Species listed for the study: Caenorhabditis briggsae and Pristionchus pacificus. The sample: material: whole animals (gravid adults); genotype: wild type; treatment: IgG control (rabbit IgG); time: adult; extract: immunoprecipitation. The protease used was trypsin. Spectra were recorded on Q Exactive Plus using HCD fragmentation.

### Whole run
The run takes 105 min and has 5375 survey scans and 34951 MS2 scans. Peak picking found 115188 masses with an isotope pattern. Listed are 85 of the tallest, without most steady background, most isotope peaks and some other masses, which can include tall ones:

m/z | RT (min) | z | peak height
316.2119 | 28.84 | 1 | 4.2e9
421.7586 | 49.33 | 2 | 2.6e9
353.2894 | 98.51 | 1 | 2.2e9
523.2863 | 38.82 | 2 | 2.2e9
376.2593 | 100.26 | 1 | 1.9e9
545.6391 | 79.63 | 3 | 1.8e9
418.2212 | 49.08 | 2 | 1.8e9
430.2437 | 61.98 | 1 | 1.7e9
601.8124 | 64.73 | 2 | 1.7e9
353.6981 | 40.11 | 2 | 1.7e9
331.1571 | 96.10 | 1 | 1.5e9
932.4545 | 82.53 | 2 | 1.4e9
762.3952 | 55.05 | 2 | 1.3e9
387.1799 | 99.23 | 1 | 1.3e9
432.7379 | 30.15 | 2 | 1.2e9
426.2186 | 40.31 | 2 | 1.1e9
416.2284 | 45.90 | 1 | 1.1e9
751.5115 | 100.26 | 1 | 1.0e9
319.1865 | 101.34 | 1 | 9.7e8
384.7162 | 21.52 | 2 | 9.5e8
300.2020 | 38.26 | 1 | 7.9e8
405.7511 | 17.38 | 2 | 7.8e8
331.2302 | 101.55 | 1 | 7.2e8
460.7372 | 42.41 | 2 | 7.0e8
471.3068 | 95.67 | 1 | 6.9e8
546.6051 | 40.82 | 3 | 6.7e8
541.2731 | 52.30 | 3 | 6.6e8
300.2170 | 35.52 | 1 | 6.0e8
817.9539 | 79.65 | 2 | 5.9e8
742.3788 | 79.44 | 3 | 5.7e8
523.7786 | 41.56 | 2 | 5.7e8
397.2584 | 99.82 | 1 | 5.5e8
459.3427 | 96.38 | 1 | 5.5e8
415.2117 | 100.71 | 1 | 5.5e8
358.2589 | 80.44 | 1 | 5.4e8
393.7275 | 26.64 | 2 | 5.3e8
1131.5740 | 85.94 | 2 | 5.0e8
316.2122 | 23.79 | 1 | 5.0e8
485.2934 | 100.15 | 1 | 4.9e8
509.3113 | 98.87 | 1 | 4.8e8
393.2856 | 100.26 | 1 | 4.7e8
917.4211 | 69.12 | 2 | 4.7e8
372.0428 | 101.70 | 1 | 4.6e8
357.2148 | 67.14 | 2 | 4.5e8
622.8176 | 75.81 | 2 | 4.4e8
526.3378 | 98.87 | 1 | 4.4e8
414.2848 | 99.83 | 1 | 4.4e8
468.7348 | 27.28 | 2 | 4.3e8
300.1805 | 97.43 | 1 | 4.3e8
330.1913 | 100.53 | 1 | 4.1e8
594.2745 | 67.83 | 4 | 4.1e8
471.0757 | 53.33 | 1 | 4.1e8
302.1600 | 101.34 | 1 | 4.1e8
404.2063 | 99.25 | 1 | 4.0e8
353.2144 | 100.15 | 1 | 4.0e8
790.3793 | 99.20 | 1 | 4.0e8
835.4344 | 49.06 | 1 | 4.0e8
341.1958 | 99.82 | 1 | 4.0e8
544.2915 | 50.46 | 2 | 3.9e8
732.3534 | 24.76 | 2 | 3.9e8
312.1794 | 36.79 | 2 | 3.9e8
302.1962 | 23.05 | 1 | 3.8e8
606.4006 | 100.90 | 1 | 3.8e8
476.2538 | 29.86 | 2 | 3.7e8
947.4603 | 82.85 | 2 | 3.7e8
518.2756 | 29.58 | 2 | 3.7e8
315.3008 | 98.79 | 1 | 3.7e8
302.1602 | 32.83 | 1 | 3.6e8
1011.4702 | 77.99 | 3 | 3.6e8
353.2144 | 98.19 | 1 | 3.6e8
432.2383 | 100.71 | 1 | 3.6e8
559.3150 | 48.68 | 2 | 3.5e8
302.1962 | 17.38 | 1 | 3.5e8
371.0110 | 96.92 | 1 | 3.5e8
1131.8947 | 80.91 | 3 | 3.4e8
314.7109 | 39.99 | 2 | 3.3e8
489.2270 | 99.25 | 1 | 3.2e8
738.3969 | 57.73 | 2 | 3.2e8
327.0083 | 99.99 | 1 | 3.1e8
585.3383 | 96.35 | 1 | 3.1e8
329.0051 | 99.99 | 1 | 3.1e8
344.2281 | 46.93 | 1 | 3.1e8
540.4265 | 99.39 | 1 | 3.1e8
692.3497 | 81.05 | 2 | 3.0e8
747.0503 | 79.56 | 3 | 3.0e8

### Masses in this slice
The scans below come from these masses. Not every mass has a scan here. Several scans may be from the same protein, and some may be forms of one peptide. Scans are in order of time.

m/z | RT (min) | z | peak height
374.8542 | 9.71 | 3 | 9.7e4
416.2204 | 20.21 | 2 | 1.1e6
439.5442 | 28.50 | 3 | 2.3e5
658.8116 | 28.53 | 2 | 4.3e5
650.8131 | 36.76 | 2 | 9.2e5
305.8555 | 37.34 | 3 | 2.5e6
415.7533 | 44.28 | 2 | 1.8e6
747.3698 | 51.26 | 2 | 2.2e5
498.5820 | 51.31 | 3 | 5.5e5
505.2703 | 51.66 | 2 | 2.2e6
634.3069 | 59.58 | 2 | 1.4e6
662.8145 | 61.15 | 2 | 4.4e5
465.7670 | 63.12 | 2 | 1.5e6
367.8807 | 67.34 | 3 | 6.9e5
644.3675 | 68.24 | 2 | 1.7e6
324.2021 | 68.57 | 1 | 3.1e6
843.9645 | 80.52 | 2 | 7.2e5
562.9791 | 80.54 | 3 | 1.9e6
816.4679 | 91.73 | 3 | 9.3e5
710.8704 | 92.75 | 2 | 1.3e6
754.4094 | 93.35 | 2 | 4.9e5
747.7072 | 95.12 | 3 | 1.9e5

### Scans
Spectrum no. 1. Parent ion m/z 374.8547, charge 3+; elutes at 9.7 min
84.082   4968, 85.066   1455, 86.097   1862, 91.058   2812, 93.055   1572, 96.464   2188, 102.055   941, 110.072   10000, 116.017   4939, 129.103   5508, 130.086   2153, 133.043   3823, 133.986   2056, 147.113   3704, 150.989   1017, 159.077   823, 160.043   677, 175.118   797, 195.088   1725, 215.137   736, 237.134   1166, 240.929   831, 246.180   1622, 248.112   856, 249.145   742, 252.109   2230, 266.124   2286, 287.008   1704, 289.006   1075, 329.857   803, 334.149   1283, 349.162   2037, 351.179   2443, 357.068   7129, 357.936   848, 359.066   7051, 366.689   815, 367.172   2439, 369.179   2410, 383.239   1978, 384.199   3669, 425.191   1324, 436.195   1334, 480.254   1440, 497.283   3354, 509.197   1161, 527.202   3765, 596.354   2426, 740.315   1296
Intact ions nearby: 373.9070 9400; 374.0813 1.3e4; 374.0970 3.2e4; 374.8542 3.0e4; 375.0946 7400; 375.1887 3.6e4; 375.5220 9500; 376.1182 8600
Sequence: HGATC[+57.0215]VNHVK
Certainty: 0.99
Source protein: Glycerol-3-phosphate dehydrogenase (WBGene00283808, A0A8R1V394, Pristionchus pacificus)
Peak annotations: 110.072 imm H | 129.103 y1-H2O | 84.082 imm K-NH3 | 133.043 imm C(cam) | 527.202 b5 | 147.113 y1 | 497.283 y4 | 351.179 int. VNH | 367.172 b4 | 596.354 y5 | 369.179 parent-NH3+++ | 266.124 b3 | 130.086 y1-NH3 | 349.162 b4-H2O | 383.239 y3 | 195.088 b2 | 246.180 y2 | 480.254 y4-NH3 | 740.315 b7 | 509.197 b5-H2O | 248.112 b3-H2O | 249.145 y4++

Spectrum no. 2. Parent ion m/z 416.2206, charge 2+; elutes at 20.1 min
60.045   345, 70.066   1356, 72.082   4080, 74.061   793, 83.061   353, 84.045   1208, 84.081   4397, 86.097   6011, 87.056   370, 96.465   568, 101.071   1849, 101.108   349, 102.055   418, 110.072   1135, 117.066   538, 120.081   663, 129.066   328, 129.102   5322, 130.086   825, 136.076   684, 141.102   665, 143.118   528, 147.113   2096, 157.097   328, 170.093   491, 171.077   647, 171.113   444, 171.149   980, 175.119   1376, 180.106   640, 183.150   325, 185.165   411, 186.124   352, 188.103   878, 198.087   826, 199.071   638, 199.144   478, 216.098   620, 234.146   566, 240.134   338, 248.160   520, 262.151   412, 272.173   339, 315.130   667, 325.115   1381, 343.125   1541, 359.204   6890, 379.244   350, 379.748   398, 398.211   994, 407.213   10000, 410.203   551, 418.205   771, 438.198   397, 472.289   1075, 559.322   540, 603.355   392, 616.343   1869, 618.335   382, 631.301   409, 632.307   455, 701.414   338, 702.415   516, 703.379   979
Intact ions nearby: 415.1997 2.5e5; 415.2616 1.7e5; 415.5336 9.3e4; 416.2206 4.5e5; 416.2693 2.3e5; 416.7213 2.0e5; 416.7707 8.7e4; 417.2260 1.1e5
Sequence: QSGSLPSR
Certainty: 0.99
Source protein: Glycerol-3-phosphate dehydrogenase (WBGene00283808, A0A8R1V394, Pristionchus pacificus)
Peak annotations: 407.213 parent-H2O++ | 359.204 y3 | 86.097 imm L/I | 616.343 y6 | 101.071 a1 | 343.125 b4-NH3 | 175.119 y1 | 70.066 imm P | 84.045 imm Q-NH3 | 472.289 y4 | 703.379 y7 | 188.103 a2 | 198.087 b2-H2O | 199.071 b2-NH3 | 216.098 b2 | 559.322 y5 | 262.151 y2 | 60.045 imm S

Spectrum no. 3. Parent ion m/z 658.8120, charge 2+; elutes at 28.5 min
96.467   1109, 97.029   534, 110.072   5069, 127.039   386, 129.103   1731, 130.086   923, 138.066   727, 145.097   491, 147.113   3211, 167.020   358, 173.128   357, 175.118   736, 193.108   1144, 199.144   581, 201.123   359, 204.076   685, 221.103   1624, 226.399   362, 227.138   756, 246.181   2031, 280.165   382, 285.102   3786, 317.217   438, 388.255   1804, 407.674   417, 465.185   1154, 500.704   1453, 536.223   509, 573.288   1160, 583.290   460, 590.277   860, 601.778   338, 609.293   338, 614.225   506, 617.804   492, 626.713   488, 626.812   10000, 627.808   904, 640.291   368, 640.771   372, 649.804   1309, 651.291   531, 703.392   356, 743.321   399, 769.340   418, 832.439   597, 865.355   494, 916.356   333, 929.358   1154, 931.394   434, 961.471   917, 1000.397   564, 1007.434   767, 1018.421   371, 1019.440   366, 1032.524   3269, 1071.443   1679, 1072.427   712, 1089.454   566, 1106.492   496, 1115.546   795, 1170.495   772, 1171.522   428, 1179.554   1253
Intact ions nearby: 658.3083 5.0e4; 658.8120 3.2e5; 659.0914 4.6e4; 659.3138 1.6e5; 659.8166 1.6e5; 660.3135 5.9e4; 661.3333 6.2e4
Sequence: HM[+15.9949]AEETVDAAVK
Certainty: 0.99
Source protein: Glycerol-3-phosphate dehydrogenase (WBGene00283808, A0A8R1V394, Pristionchus pacificus)
Peak annotations: 626.812 parent-CH4SO++ | 110.072 imm H | 285.102 b2 | 1032.524 y10 | 147.113 y1 | 246.181 y2 | 388.255 y4 | 129.103 y1-H2O | 1071.443 b10 | 221.103 b2-CH4SO | 500.704 b9++ | 649.804 parent-H2O++ | 1179.554 y11 | 465.185 b8++ | 929.358 b8 | 130.086 y1-NH3 | 961.471 y9 | 590.277 y11++ | 1170.495 b11 | 1007.434 b10-CH4SO | 832.439 y8 | 1000.397 b9 | 536.223 b10++ | 614.225 b5 | 317.217 y3 | 407.674 b7++ | 201.123 int. TV | 173.128 int. TV-CO | 703.392 y7

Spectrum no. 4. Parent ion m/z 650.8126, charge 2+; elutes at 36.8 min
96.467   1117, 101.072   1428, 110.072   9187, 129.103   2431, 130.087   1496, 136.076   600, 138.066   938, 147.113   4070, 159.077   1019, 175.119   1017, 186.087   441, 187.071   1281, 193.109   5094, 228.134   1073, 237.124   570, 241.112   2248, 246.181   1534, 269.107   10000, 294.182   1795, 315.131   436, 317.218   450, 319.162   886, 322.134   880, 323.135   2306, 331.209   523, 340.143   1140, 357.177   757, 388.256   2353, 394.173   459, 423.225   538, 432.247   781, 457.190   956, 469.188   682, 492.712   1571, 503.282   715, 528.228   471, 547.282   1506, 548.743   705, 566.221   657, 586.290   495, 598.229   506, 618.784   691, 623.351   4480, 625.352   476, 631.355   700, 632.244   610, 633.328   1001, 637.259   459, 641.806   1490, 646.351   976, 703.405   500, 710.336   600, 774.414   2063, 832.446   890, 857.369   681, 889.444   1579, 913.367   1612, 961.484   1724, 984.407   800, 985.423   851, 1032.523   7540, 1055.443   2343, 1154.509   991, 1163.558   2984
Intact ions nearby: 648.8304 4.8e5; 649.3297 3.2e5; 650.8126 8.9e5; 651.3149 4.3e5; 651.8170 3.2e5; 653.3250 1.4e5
Against scan 3, the neutral mass is about 16.00 Da lighter. Recurring here: that scan's y1, y2, y3, y4, y7, y8, y9 and y10. Moved by the same mass, divided by the ion's charge: that scan's b2 to 269.107, b5 to 598.229, b8 to 913.367, b8++ to 457.190, b9 to 984.407.
Sequence: HMAEETVDAAVK
Certainty: 0.99
Source protein: Glycerol-3-phosphate dehydrogenase (WBGene00283808, A0A8R1V394, Pristionchus pacificus)
Peak annotations: 269.107 b2 | 110.072 imm H | 1032.523 y10 | 147.113 y1 | 1163.558 y11 | 129.103 y1-H2O | 388.256 y4 | 1055.443 b10 | 241.112 a2 | 961.484 y9 | 913.367 b8 | 492.712 b9++ | 246.181 y2 | 130.087 y1-NH3 | 641.806 parent-H2O++ | 187.071 int. DA | 340.143 b3 | 159.077 int. DA-CO | 1154.509 b11 | 457.190 b8++ | 832.446 y8 | 322.134 b3-H2O | 984.407 b9 | 357.177 int. VDAA | 503.282 y5 | 469.188 b4 | 598.229 b5 | 703.405 y7 | 528.228 b10++ | 317.218 y3

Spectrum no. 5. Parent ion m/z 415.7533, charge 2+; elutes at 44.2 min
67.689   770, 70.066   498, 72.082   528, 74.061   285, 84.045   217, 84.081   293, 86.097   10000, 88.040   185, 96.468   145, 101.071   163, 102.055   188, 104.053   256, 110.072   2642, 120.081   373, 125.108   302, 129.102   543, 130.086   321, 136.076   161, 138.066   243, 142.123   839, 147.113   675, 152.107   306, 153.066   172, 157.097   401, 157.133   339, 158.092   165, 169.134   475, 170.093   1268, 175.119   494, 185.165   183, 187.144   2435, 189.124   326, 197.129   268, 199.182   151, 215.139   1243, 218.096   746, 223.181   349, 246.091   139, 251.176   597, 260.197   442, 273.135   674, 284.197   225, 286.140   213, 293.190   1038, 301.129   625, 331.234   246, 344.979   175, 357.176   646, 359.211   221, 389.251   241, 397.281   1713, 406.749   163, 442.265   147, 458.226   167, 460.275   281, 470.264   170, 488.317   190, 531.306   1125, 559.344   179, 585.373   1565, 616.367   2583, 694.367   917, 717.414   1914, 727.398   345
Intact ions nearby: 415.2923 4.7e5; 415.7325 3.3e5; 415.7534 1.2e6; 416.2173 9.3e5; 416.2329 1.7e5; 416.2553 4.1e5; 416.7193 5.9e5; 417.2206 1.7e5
Sequence: LTGVEAIK
Certainty: 0.99
Source protein: T-complex protein 1 subunit epsilon (WBGene00109348, A0A2A6BJC2, Pristionchus pacificus)
Peak annotations: 86.097 imm L/I | 616.367 y6 | 187.144 a2 | 717.414 y7 | 215.139 b2 | 147.113 y1 | 357.176 int. GVEA | 129.102 y1-H2O | 72.082 imm V | 260.197 y2 | 157.097 int. GV | 130.086 y1-NH3 | 84.081 imm K-NH3 | 74.061 imm T | 460.275 y4 | 197.129 b2-H2O | 331.234 y3 | 359.211 y7++ | 84.045 imm E-H2O | 286.140 int. GVE | 102.055 imm E | 559.344 y5 | 406.749 parent-H2O++ | 442.265 y4-H2O

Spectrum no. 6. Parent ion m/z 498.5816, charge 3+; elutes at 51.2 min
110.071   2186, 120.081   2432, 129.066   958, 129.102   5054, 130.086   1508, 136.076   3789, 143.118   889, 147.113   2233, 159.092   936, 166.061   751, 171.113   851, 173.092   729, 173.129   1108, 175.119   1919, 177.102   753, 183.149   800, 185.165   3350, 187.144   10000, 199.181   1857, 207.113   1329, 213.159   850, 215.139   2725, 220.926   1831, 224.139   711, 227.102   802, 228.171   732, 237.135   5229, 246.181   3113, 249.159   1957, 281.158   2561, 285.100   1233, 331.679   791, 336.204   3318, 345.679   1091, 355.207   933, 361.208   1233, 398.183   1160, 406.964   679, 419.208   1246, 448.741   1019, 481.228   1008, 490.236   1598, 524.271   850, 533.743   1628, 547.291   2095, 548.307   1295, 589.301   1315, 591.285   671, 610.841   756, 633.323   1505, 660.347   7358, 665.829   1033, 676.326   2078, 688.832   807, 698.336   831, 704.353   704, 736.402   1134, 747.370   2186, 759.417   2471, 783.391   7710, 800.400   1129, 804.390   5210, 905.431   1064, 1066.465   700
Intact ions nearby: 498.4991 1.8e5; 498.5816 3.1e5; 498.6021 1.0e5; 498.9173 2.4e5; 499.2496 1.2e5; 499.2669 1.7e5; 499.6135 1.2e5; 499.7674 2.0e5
Sequence: VKDM[+15.9949]VTGAEWDVK
Certainty: 0.99
Source protein: Glycerol-3-phosphate dehydrogenase (WBGene00283808, A0A8R1V394, Pristionchus pacificus)
Peak annotations: 804.390 y7 | 129.102 y1-H2O | 246.181 y2 | 147.113 y1 | 747.370 b7 | 547.291 y4 | 676.326 y5 | 490.236 b4 | 130.086 y1-NH3 | 589.301 b5 | 361.208 y3 | 800.400 b8-H2O | 345.679 b6++ | 905.431 y8 | 159.092 imm W | 688.832 y12-H2O++ | 228.171 b2

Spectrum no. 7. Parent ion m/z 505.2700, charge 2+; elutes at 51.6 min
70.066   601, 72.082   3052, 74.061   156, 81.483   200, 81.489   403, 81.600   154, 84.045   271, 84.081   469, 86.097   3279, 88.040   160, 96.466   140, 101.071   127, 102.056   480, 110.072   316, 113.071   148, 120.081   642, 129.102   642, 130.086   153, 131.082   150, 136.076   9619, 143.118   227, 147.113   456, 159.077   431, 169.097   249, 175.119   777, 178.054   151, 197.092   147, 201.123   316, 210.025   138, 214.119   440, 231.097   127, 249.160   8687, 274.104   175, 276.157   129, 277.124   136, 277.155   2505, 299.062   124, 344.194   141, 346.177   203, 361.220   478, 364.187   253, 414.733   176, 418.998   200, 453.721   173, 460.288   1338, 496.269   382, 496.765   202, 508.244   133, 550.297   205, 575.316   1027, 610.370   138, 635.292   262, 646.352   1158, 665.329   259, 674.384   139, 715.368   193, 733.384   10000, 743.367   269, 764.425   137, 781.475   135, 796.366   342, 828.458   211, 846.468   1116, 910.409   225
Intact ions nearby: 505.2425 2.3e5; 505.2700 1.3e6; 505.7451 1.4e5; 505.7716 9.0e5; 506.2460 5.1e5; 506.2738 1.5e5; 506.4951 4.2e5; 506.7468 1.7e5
Sequence: YLSADVSVR
Certainty: 0.99
Source protein: Glycerol-3-phosphate dehydrogenase (WBGene00283808, A0A8R1V394, Pristionchus pacificus)
Peak annotations: 733.384 y7 | 136.076 imm Y | 249.160 a2 | 86.097 imm L/I | 72.082 imm V | 277.155 b2 | 460.288 y4 | 646.352 y6 | 846.468 y8 | 575.316 y5 | 175.119 y1 | 361.220 y3 | 159.077 int. SA | 496.269 parent-H2O++ | 201.123 int. LS | 364.187 b3 | 828.458 y8-H2O | 346.177 b3-H2O | 715.368 y7-H2O | 414.733 y8-H2O++ | 274.104 int. SAD | 88.040 imm D | 131.082 int. SA-CO | 344.194 y3-NH3

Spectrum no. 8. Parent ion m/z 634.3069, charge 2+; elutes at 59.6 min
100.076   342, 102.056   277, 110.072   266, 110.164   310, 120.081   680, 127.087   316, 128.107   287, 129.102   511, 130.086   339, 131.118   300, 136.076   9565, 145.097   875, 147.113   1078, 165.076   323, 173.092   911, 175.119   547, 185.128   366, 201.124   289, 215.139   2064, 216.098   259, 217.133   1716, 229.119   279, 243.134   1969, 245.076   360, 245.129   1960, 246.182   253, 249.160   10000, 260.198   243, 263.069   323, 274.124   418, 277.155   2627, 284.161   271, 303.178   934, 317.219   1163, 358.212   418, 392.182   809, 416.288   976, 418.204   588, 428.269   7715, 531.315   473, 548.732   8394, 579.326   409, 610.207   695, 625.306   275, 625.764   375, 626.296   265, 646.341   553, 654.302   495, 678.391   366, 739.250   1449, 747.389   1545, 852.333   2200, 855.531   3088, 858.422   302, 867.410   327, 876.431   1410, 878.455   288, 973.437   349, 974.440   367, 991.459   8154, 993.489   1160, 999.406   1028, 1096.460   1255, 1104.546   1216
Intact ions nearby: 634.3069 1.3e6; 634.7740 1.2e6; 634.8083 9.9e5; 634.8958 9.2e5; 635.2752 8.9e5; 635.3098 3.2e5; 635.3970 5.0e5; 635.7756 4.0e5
Sequence: YLDETDDVGLK
Certainty: 0.99
Source protein: Glycerol-3-phosphate dehydrogenase (WBGene00283808, A0A8R1V394, Pristionchus pacificus)
Peak annotations: 249.160 a2 | 136.076 imm Y | 991.459 y9 | 277.155 b2 | 852.333 b7 | 747.389 y7 | 876.431 y8 | 1104.546 y10 | 317.219 y3 | 147.113 y1 | 416.288 y4 | 392.182 b3 | 646.341 y6 | 129.102 y1-H2O | 531.315 y5 | 974.440 y9-NH3 | 245.076 int. DE | 130.086 y1-NH3 | 858.422 y8-H2O | 201.124 int. LD-CO | 229.119 int. LD | 102.056 imm E | 625.306 parent-H2O++ | 260.198 y2

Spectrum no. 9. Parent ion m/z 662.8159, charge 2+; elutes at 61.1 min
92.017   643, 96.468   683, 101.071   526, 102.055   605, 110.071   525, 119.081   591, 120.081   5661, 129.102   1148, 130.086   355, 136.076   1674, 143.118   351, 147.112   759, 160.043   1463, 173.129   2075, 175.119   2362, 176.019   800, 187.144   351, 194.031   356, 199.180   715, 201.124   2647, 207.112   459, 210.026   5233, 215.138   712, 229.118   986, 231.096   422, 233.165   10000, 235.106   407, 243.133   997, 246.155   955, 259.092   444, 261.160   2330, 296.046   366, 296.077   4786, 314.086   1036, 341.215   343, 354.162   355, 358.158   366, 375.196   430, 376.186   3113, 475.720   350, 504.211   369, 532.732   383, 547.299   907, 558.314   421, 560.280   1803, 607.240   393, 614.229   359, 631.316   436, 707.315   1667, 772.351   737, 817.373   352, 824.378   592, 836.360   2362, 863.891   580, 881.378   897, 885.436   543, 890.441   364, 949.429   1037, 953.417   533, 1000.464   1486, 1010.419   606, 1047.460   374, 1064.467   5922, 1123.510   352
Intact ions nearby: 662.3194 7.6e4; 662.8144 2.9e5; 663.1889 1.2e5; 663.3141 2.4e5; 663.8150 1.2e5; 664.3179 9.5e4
Sequence: FIDLEM[+15.9949]GQEAR
Certainty: 0.99
Source protein: Glycerol-3-phosphate dehydrogenase (WBGene00283808, A0A8R1V394, Pristionchus pacificus)
Peak annotations: 233.165 a2 | 1064.467 y9 | 120.081 imm F | 376.186 b3 | 201.124 int. ID-CO | 175.119 y1 | 836.360 y7 | 261.160 b2 | 560.280 y5 | 707.315 y6 | 1000.464 y9-CH4SO | 949.429 y8 | 243.133 int. LE | 229.118 int. ID | 246.155 y2 | 215.138 int. LE-CO | 102.055 imm E | 101.071 imm Q | 375.196 y3 | 532.732 y9++ | 358.158 int. DLE | 354.162 y6++

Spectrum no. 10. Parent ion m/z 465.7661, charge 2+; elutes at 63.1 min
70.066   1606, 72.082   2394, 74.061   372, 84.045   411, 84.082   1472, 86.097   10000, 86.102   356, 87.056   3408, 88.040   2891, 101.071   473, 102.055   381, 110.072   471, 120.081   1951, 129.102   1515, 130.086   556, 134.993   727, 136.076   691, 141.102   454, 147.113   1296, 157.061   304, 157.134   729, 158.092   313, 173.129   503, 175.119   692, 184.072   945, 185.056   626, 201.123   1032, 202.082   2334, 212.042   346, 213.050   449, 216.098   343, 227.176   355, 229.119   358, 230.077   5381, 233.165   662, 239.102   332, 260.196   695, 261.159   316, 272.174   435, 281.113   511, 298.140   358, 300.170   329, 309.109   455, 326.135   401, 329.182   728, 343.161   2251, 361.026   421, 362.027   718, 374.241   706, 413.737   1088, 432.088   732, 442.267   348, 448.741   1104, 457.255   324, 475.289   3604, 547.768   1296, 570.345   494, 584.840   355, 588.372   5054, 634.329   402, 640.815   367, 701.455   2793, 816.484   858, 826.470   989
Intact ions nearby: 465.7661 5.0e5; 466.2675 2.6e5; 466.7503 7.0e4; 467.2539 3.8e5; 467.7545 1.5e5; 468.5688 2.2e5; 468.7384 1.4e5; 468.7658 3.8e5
Sequence: NDLLTNLK
Certainty: 0.99
Source protein: Glycerol-3-phosphate dehydrogenase (WBGene00283808, A0A8R1V394, Pristionchus pacificus)
Peak annotations: 86.097 imm L/I | 230.077 b2 | 588.372 y5 | 475.289 y4 | 87.056 a1 | 88.040 imm D | 701.455 y6 | 202.082 a2 | 343.161 b3 | 129.102 y1-H2O | 84.082 imm K-NH3 | 147.113 y1 | 201.123 int. DL-CO | 816.484 y7 | 329.182 int. LTN | 374.241 y3 | 260.196 y2 | 130.086 y1-NH3 | 213.050 b2-NH3 | 326.135 b3-NH3 | 74.061 imm T | 229.119 int. DL | 227.176 int. LL | 442.267 int. LLTN | 216.098 int. TN | 457.255 parent-NH3++

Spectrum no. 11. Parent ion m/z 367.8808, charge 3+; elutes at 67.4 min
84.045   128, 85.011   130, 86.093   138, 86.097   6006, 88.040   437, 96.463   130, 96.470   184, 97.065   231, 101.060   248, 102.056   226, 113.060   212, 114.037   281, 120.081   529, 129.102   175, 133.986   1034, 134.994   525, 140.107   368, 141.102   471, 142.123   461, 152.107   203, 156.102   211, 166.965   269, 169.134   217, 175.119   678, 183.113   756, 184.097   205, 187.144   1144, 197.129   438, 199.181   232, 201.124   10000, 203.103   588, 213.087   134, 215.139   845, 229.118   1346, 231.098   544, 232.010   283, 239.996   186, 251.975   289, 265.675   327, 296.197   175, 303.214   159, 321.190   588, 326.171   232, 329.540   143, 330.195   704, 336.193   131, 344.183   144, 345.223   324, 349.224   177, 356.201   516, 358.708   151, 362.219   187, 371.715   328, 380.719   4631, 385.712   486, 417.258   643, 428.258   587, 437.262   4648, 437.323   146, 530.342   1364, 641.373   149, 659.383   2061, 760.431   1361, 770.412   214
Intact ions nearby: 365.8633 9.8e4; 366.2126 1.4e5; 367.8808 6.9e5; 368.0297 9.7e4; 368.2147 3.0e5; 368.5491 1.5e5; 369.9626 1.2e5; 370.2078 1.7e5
Sequence: DLLTELNKR
Certainty: 0.99
Source protein: Glycerol-3-phosphate dehydrogenase (WBGene00283808, A0A8R1V394, Pristionchus pacificus)
Peak annotations: 201.124 a2 | 86.097 imm L/I | 437.262 y7++ | 380.719 y6++ | 659.383 y5 | 530.342 y4 | 760.431 y6 | 229.118 b2 | 187.144 int. LT-CO | 215.139 int. LT | 330.195 y5++ | 175.119 y1 | 417.258 y3 | 203.103 int. TE-CO | 321.190 y5-H2O++ | 428.258 y7-H2O++ | 231.098 int. TE | 197.129 int. LT-H2O | 88.040 a1 | 371.715 y6-H2O++ | 265.675 y4++ | 326.171 int. LTE-H2O | 102.056 imm E | 303.214 y2 | 641.373 y5-H2O | 344.183 int. LTE | 329.540 y8+++ | 213.087 int. TE-H2O | 84.045 imm E-H2O

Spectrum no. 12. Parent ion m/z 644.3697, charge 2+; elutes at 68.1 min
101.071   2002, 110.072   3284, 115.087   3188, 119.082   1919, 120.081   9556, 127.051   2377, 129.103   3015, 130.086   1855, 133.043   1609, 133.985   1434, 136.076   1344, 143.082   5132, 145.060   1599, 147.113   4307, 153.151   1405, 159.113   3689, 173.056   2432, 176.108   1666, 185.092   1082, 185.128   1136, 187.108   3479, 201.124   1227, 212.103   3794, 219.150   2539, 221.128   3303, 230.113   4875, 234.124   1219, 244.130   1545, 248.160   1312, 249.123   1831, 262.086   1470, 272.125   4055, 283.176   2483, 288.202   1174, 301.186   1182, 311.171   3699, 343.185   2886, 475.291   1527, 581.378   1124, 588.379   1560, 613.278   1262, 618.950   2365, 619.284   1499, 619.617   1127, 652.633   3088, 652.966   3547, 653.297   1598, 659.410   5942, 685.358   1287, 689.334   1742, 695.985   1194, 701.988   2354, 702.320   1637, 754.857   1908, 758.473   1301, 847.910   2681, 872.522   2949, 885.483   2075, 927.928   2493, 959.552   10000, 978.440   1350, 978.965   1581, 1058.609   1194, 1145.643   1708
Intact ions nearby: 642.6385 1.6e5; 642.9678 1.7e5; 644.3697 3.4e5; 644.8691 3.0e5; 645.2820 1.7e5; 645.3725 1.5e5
Sequence: AASVSNVALNLTK
Certainty: 0.99
Source protein: Glycerol-3-phosphate dehydrogenase (WBGene00283808, A0A8R1V394, Pristionchus pacificus)
Peak annotations: 959.552 y9 | 659.410 y6 | 143.082 b2 | 230.113 b3 | 147.113 y1 | 212.103 b3-H2O | 311.171 b4-H2O | 115.087 a2 | 129.103 y1-H2O | 872.522 y8 | 130.086 y1-NH3 | 1145.643 y11 | 588.379 y5 | 475.291 y4 | 248.160 y2 | 758.473 y7 | 1058.609 y10

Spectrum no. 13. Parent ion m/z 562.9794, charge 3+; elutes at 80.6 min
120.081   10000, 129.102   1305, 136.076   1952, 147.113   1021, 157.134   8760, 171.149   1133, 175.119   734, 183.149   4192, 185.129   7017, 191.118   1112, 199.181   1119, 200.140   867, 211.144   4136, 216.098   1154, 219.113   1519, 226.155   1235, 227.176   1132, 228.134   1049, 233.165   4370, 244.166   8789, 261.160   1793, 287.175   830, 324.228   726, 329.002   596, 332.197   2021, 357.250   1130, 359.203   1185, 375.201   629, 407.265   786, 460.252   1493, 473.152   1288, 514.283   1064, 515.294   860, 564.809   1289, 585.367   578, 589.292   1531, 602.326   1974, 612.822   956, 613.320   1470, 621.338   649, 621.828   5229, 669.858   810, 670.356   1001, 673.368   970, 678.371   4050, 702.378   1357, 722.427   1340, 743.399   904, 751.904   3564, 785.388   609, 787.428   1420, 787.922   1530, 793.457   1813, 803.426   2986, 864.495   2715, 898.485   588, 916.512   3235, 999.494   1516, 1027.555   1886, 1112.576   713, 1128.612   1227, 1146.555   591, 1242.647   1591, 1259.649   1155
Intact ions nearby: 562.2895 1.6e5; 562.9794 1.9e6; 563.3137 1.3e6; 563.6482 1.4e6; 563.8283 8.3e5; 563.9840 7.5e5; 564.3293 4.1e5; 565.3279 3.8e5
Sequence: LAFLNTYAAHEVLPK
Certainty: 0.99
Source protein: Glycerol-3-phosphate dehydrogenase (WBGene00283808, A0A8R1V394, Pristionchus pacificus)
Peak annotations: 120.081 imm F | 244.166 y2 | 157.134 a2 | 185.129 b2 | 621.828 y11++ | 233.165 int. FL-CO | 183.149 int. LP-CO | 211.144 int. LP | 678.371 y12++ | 751.904 y13++ | 864.495 y8 | 332.197 b3 | 136.076 imm Y | 1027.555 y9 | 793.457 y7 | 261.160 int. FL | 1242.647 y11 | 219.113 int. AF | 613.320 y11-NH3++ | 787.428 y14++ | 722.427 y6 | 129.102 y1-H2O | 564.809 y10++ | 226.155 y2-H2O | 1128.612 y10 | 216.098 int. NT | 357.250 y3 | 191.118 int. AF-CO | 514.283 y9++ | 228.134 int. LN | 147.113 y1 | 670.356 y12-NH3++ isotope | 612.822 y11-H2O++ | 743.399 y13-NH3++ | 200.140 int. LN-CO | 669.858 y12-NH3++ | 375.201 int. FLN | 585.367 y5

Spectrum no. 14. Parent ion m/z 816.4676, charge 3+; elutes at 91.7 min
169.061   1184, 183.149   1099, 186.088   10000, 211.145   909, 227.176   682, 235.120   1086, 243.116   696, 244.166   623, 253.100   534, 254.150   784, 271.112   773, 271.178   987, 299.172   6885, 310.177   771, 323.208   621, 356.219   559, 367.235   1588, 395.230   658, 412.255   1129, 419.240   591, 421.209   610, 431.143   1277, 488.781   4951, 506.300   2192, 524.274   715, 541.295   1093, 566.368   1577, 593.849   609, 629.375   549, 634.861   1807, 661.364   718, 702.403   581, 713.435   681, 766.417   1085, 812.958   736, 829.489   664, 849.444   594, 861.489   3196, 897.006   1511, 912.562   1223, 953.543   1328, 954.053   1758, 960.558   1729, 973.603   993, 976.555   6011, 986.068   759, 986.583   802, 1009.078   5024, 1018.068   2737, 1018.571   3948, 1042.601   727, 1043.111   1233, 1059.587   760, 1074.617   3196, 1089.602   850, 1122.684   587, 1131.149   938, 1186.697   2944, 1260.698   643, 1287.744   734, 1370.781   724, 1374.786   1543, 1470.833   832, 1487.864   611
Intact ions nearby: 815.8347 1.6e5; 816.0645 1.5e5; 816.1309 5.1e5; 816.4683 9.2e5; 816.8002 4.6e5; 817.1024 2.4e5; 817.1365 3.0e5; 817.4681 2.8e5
Sequence: ANLLEIAPHLSTPLPIM[+15.9949]LPVYK as its M+1 isotope
Certainty: 0.98
Source protein: Glycerol-3-phosphate dehydrogenase (WBGene00283808, A0A8R1V394, Pristionchus pacificus)
Peak annotations: 186.088 b2 | 299.172 b3 | 976.555 y8 | 488.781 y8++ | 1018.571 y18++ isotope | 861.489 y15++ | 1074.617 y19++ | 1186.697 y10 | 1018.068 y18++ | 506.300 y4 | 954.053 y17++ isotope | 1374.786 y12 | 897.006 y16++ | 953.543 y17++ | 912.562 y8-CH4SO | 169.061 b2-NH3 | 412.255 b4 | 183.149 int. PL-CO | 541.295 b5 | 235.120 int. PH | 766.417 y6 | 271.178 a3 | 1131.149 y20++ | 211.145 int. PL | 1470.833 b14 | 310.177 y2 | 986.068 y18-CH4SO++ | 812.958 y14++ | 1287.744 y11 | 524.274 b5-NH3 | 227.176 int. LL | 829.489 y15-CH4SO++ | 395.230 b4-NH3 | 1260.698 b12 | 1487.864 y13 | 593.849 y10++ | 419.240 int. IAPH | 356.219 int. LLE

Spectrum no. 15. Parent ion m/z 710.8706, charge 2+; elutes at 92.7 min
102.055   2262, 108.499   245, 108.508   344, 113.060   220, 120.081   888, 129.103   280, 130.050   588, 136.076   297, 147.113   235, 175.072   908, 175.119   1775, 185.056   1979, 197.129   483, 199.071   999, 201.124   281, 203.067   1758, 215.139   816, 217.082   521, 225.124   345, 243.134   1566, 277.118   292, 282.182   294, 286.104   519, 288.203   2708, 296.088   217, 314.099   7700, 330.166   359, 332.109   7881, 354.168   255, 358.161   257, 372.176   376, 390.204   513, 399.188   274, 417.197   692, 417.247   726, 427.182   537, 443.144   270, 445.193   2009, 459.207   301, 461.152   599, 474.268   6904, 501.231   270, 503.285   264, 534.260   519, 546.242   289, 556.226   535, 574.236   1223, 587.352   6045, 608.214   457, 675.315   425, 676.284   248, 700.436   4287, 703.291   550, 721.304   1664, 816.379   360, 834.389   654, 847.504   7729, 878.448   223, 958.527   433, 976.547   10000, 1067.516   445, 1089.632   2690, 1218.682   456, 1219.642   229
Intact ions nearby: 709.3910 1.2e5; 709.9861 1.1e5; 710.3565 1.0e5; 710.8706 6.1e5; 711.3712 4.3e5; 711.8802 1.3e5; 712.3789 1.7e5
Sequence: DSEIEFILGEIR
Certainty: 0.99
Source protein: Glycerol-3-phosphate dehydrogenase (WBGene00283808, A0A8R1V394, Pristionchus pacificus)
Peak annotations: 976.547 y8 | 332.109 b3 | 847.504 y7 | 314.099 b3-H2O | 474.268 y4 | 587.352 y5 | 700.436 y6 | 288.203 y2 | 1089.632 y9 | 102.055 imm E | 445.193 b4 | 185.056 b2-H2O | 175.119 y1 | 203.067 b2 | 721.304 b6 | 243.134 int. EI | 574.236 b5 | 199.071 int. SE-H2O | 175.072 a2 | 120.081 imm F | 215.139 int. EI-CO | 417.247 y3 | 417.197 a4 | 834.389 b7 | 703.291 b6-H2O | 427.182 b4-H2O | 556.226 b5-H2O | 217.082 int. SE | 390.204 int. IEF | 1218.682 y10 | 372.176 int. EIE | 816.379 b7-H2O | 330.166 int. SEI | 225.124 int. EI-H2O | 459.207 int. SEIE | 277.118 int. EF | 546.242 a5 | 503.285 int. IEFI | 354.168 int. EIE-H2O

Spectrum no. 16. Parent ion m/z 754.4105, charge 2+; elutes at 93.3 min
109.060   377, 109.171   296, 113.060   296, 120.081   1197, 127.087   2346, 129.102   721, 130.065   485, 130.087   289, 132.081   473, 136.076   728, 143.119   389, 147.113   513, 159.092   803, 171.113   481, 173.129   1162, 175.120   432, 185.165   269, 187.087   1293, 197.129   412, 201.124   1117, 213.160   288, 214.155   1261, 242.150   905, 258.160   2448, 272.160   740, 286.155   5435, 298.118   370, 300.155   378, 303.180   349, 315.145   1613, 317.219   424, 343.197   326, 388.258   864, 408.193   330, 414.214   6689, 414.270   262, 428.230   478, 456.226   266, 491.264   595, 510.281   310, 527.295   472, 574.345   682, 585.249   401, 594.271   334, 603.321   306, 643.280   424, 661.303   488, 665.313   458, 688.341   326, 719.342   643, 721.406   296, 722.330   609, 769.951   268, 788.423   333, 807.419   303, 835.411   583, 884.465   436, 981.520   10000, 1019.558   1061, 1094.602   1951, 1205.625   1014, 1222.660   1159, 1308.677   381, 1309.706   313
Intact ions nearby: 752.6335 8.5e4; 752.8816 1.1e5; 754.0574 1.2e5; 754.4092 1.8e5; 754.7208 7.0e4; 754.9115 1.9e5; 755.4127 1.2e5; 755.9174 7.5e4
Sequence: VWQIPYFWAGIK
Certainty: 0.99
Source protein: Glycerol-3-phosphate dehydrogenase (WBGene00283808, A0A8R1V394, Pristionchus pacificus)
Peak annotations: 981.520 y8 | 414.214 b3 | 286.155 b2 | 258.160 a2 | 1094.602 y9 | 315.145 int. WQ | 214.155 int. QI-CO | 120.081 imm F | 1222.660 y10 | 1205.625 y10-NH3 | 242.150 int. QI | 388.258 y4 | 159.092 imm W | 136.076 imm Y | 129.102 y1-H2O | 722.330 int. PYFWAG | 491.264 y8++ | 147.113 y1 | 171.113 int. GI | 428.230 int. WQI | 527.295 b4 | 665.313 int. PYFWA | 884.465 y7 | 317.219 y3 | 143.119 int. GI-CO | 594.271 int. PYFW | 408.193 int. PYF | 603.321 y10-NH3++ | 721.406 y6 | 130.087 y1-NH3

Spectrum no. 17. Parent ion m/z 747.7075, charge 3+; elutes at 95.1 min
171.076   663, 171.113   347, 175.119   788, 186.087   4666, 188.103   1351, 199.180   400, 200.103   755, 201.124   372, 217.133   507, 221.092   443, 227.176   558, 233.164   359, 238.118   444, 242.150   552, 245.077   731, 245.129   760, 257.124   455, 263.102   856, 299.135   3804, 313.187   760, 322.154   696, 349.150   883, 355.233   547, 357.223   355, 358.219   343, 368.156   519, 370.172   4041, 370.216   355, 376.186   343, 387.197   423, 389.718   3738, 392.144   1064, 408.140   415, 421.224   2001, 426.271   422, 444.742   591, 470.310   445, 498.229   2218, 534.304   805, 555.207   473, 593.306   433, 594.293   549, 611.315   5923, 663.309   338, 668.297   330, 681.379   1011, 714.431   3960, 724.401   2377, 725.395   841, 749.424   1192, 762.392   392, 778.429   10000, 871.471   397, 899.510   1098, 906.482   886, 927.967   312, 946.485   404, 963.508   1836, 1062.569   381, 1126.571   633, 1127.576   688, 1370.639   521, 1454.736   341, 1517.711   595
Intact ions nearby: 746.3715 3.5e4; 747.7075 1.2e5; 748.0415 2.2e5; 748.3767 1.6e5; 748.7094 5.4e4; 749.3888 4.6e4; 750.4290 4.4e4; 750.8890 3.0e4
Sequence: [+42.0106]-AGQAQLIFDEYGQPFIVM[+15.9949]R
Certainty: 0.99
Source protein: T-complex protein 1 subunit epsilon (WBGene00109348, A0A2A6BJC2, Pristionchus pacificus)
Peak annotations: 778.429 y6 | 611.315 b6 | 186.087 int. GQ | 370.172 b4 | 714.431 y6-CH4SO | 299.135 b3 | 389.718 y6++ | 724.401 b7 | 498.229 b5 | 421.224 y3 | 963.508 y8 | 899.510 y8-CH4SO | 392.144 int. FDE | 681.379 y5 | 906.482 y7 | 349.150 int. YGQ | 263.102 int. FD | 534.304 y4 | 175.119 y1 | 245.129 int. PF | 313.187 int. AQL | 200.103 int. QA | 245.077 int. DE | 322.154 y2 | 1127.576 y9 isotope | 171.076 b2 | 1126.571 y9 | 1517.711 y12 | 227.176 int. LI | 242.150 int. QL | 594.293 b6-NH3 | 355.233 int. QLI | 1370.639 y11 | 217.133 int. PF-CO | 555.207 int. FDEY | 257.124 int. GQA | 470.310 y4-CH4SO | 221.092 int. YG | 593.306 b6-H2O | 426.271 int. AQLI | 408.140 int. DEY | 946.485 y8-NH3 | 199.180 int. LI-CO | 871.471 b8 | 1062.569 y9-CH4SO | 357.223 y3-CH4SO | 376.186 int. IFD | 927.967 y15-NH3++

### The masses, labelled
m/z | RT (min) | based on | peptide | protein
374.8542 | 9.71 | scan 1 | HGATC[+57.0215]VNHVK | Glycerol-3-phosphate dehydrogenase (A0A8R1V394)
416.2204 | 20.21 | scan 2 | QSGSLPSR | Glycerol-3-phosphate dehydrogenase (A0A8R1V394)
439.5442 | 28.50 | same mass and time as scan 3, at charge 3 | HM[+15.9949]AEETVDAAVK | Glycerol-3-phosphate dehydrogenase (A0A8R1V394)
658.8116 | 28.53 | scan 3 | HM[+15.9949]AEETVDAAVK | Glycerol-3-phosphate dehydrogenase (A0A8R1V394)
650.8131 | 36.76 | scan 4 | HMAEETVDAAVK | Glycerol-3-phosphate dehydrogenase (A0A8R1V394)
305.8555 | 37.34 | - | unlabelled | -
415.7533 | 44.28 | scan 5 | LTGVEAIK | T-complex protein 1 subunit epsilon (A0A2A6BJC2)
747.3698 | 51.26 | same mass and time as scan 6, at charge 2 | VKDM[+15.9949]VTGAEWDVK | Glycerol-3-phosphate dehydrogenase (A0A8R1V394)
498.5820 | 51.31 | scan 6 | VKDM[+15.9949]VTGAEWDVK | Glycerol-3-phosphate dehydrogenase (A0A8R1V394)
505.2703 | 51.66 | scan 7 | YLSADVSVR | Glycerol-3-phosphate dehydrogenase (A0A8R1V394)
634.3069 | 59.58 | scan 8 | YLDETDDVGLK | Glycerol-3-phosphate dehydrogenase (A0A8R1V394)
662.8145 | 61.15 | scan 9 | FIDLEM[+15.9949]GQEAR | Glycerol-3-phosphate dehydrogenase (A0A8R1V394)
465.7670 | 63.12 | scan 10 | NDLLTNLK | Glycerol-3-phosphate dehydrogenase (A0A8R1V394)
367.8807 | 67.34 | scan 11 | DLLTELNKR | Glycerol-3-phosphate dehydrogenase (A0A8R1V394)
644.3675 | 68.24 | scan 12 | AASVSNVALNLTK | Glycerol-3-phosphate dehydrogenase (A0A8R1V394)
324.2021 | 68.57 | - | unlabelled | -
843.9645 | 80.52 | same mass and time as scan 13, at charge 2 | LAFLNTYAAHEVLPK | Glycerol-3-phosphate dehydrogenase (A0A8R1V394)
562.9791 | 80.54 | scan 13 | LAFLNTYAAHEVLPK | Glycerol-3-phosphate dehydrogenase (A0A8R1V394)
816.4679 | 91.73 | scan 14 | ANLLEIAPHLSTPLPIM[+15.9949]LPVYK as its M+1 isotope | Glycerol-3-phosphate dehydrogenase (A0A8R1V394)
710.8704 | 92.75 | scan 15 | DSEIEFILGEIR | Glycerol-3-phosphate dehydrogenase (A0A8R1V394)
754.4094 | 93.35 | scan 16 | VWQIPYFWAGIK | Glycerol-3-phosphate dehydrogenase (A0A8R1V394)
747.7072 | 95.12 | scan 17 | [+42.0106]-AGQAQLIFDEYGQPFIVM[+15.9949]R | T-complex protein 1 subunit epsilon (A0A2A6BJC2)

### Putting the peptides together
- Scans 1, 2, 3, 4, 6, 7, 8, 9, 10, 11, 12, 13, 14, 15 and 16: 14 peptides of Glycerol-3-phosphate dehydrogenase (WBGene00283808, A0A8R1V394, Pristionchus pacificus). These scans cover residues 44-68, 148-181, 242-251, 268-280, 367-378, 380-388, 440-451, 557-571, 597-620 and 702-712 of its 723 residues.
- Scans 5 and 17: 2 peptides of T-complex protein 1 subunit epsilon (WBGene00109348, A0A2A6BJC2, Pristionchus pacificus). These scans cover residues 2-20 and 28-35 of its 540 residues.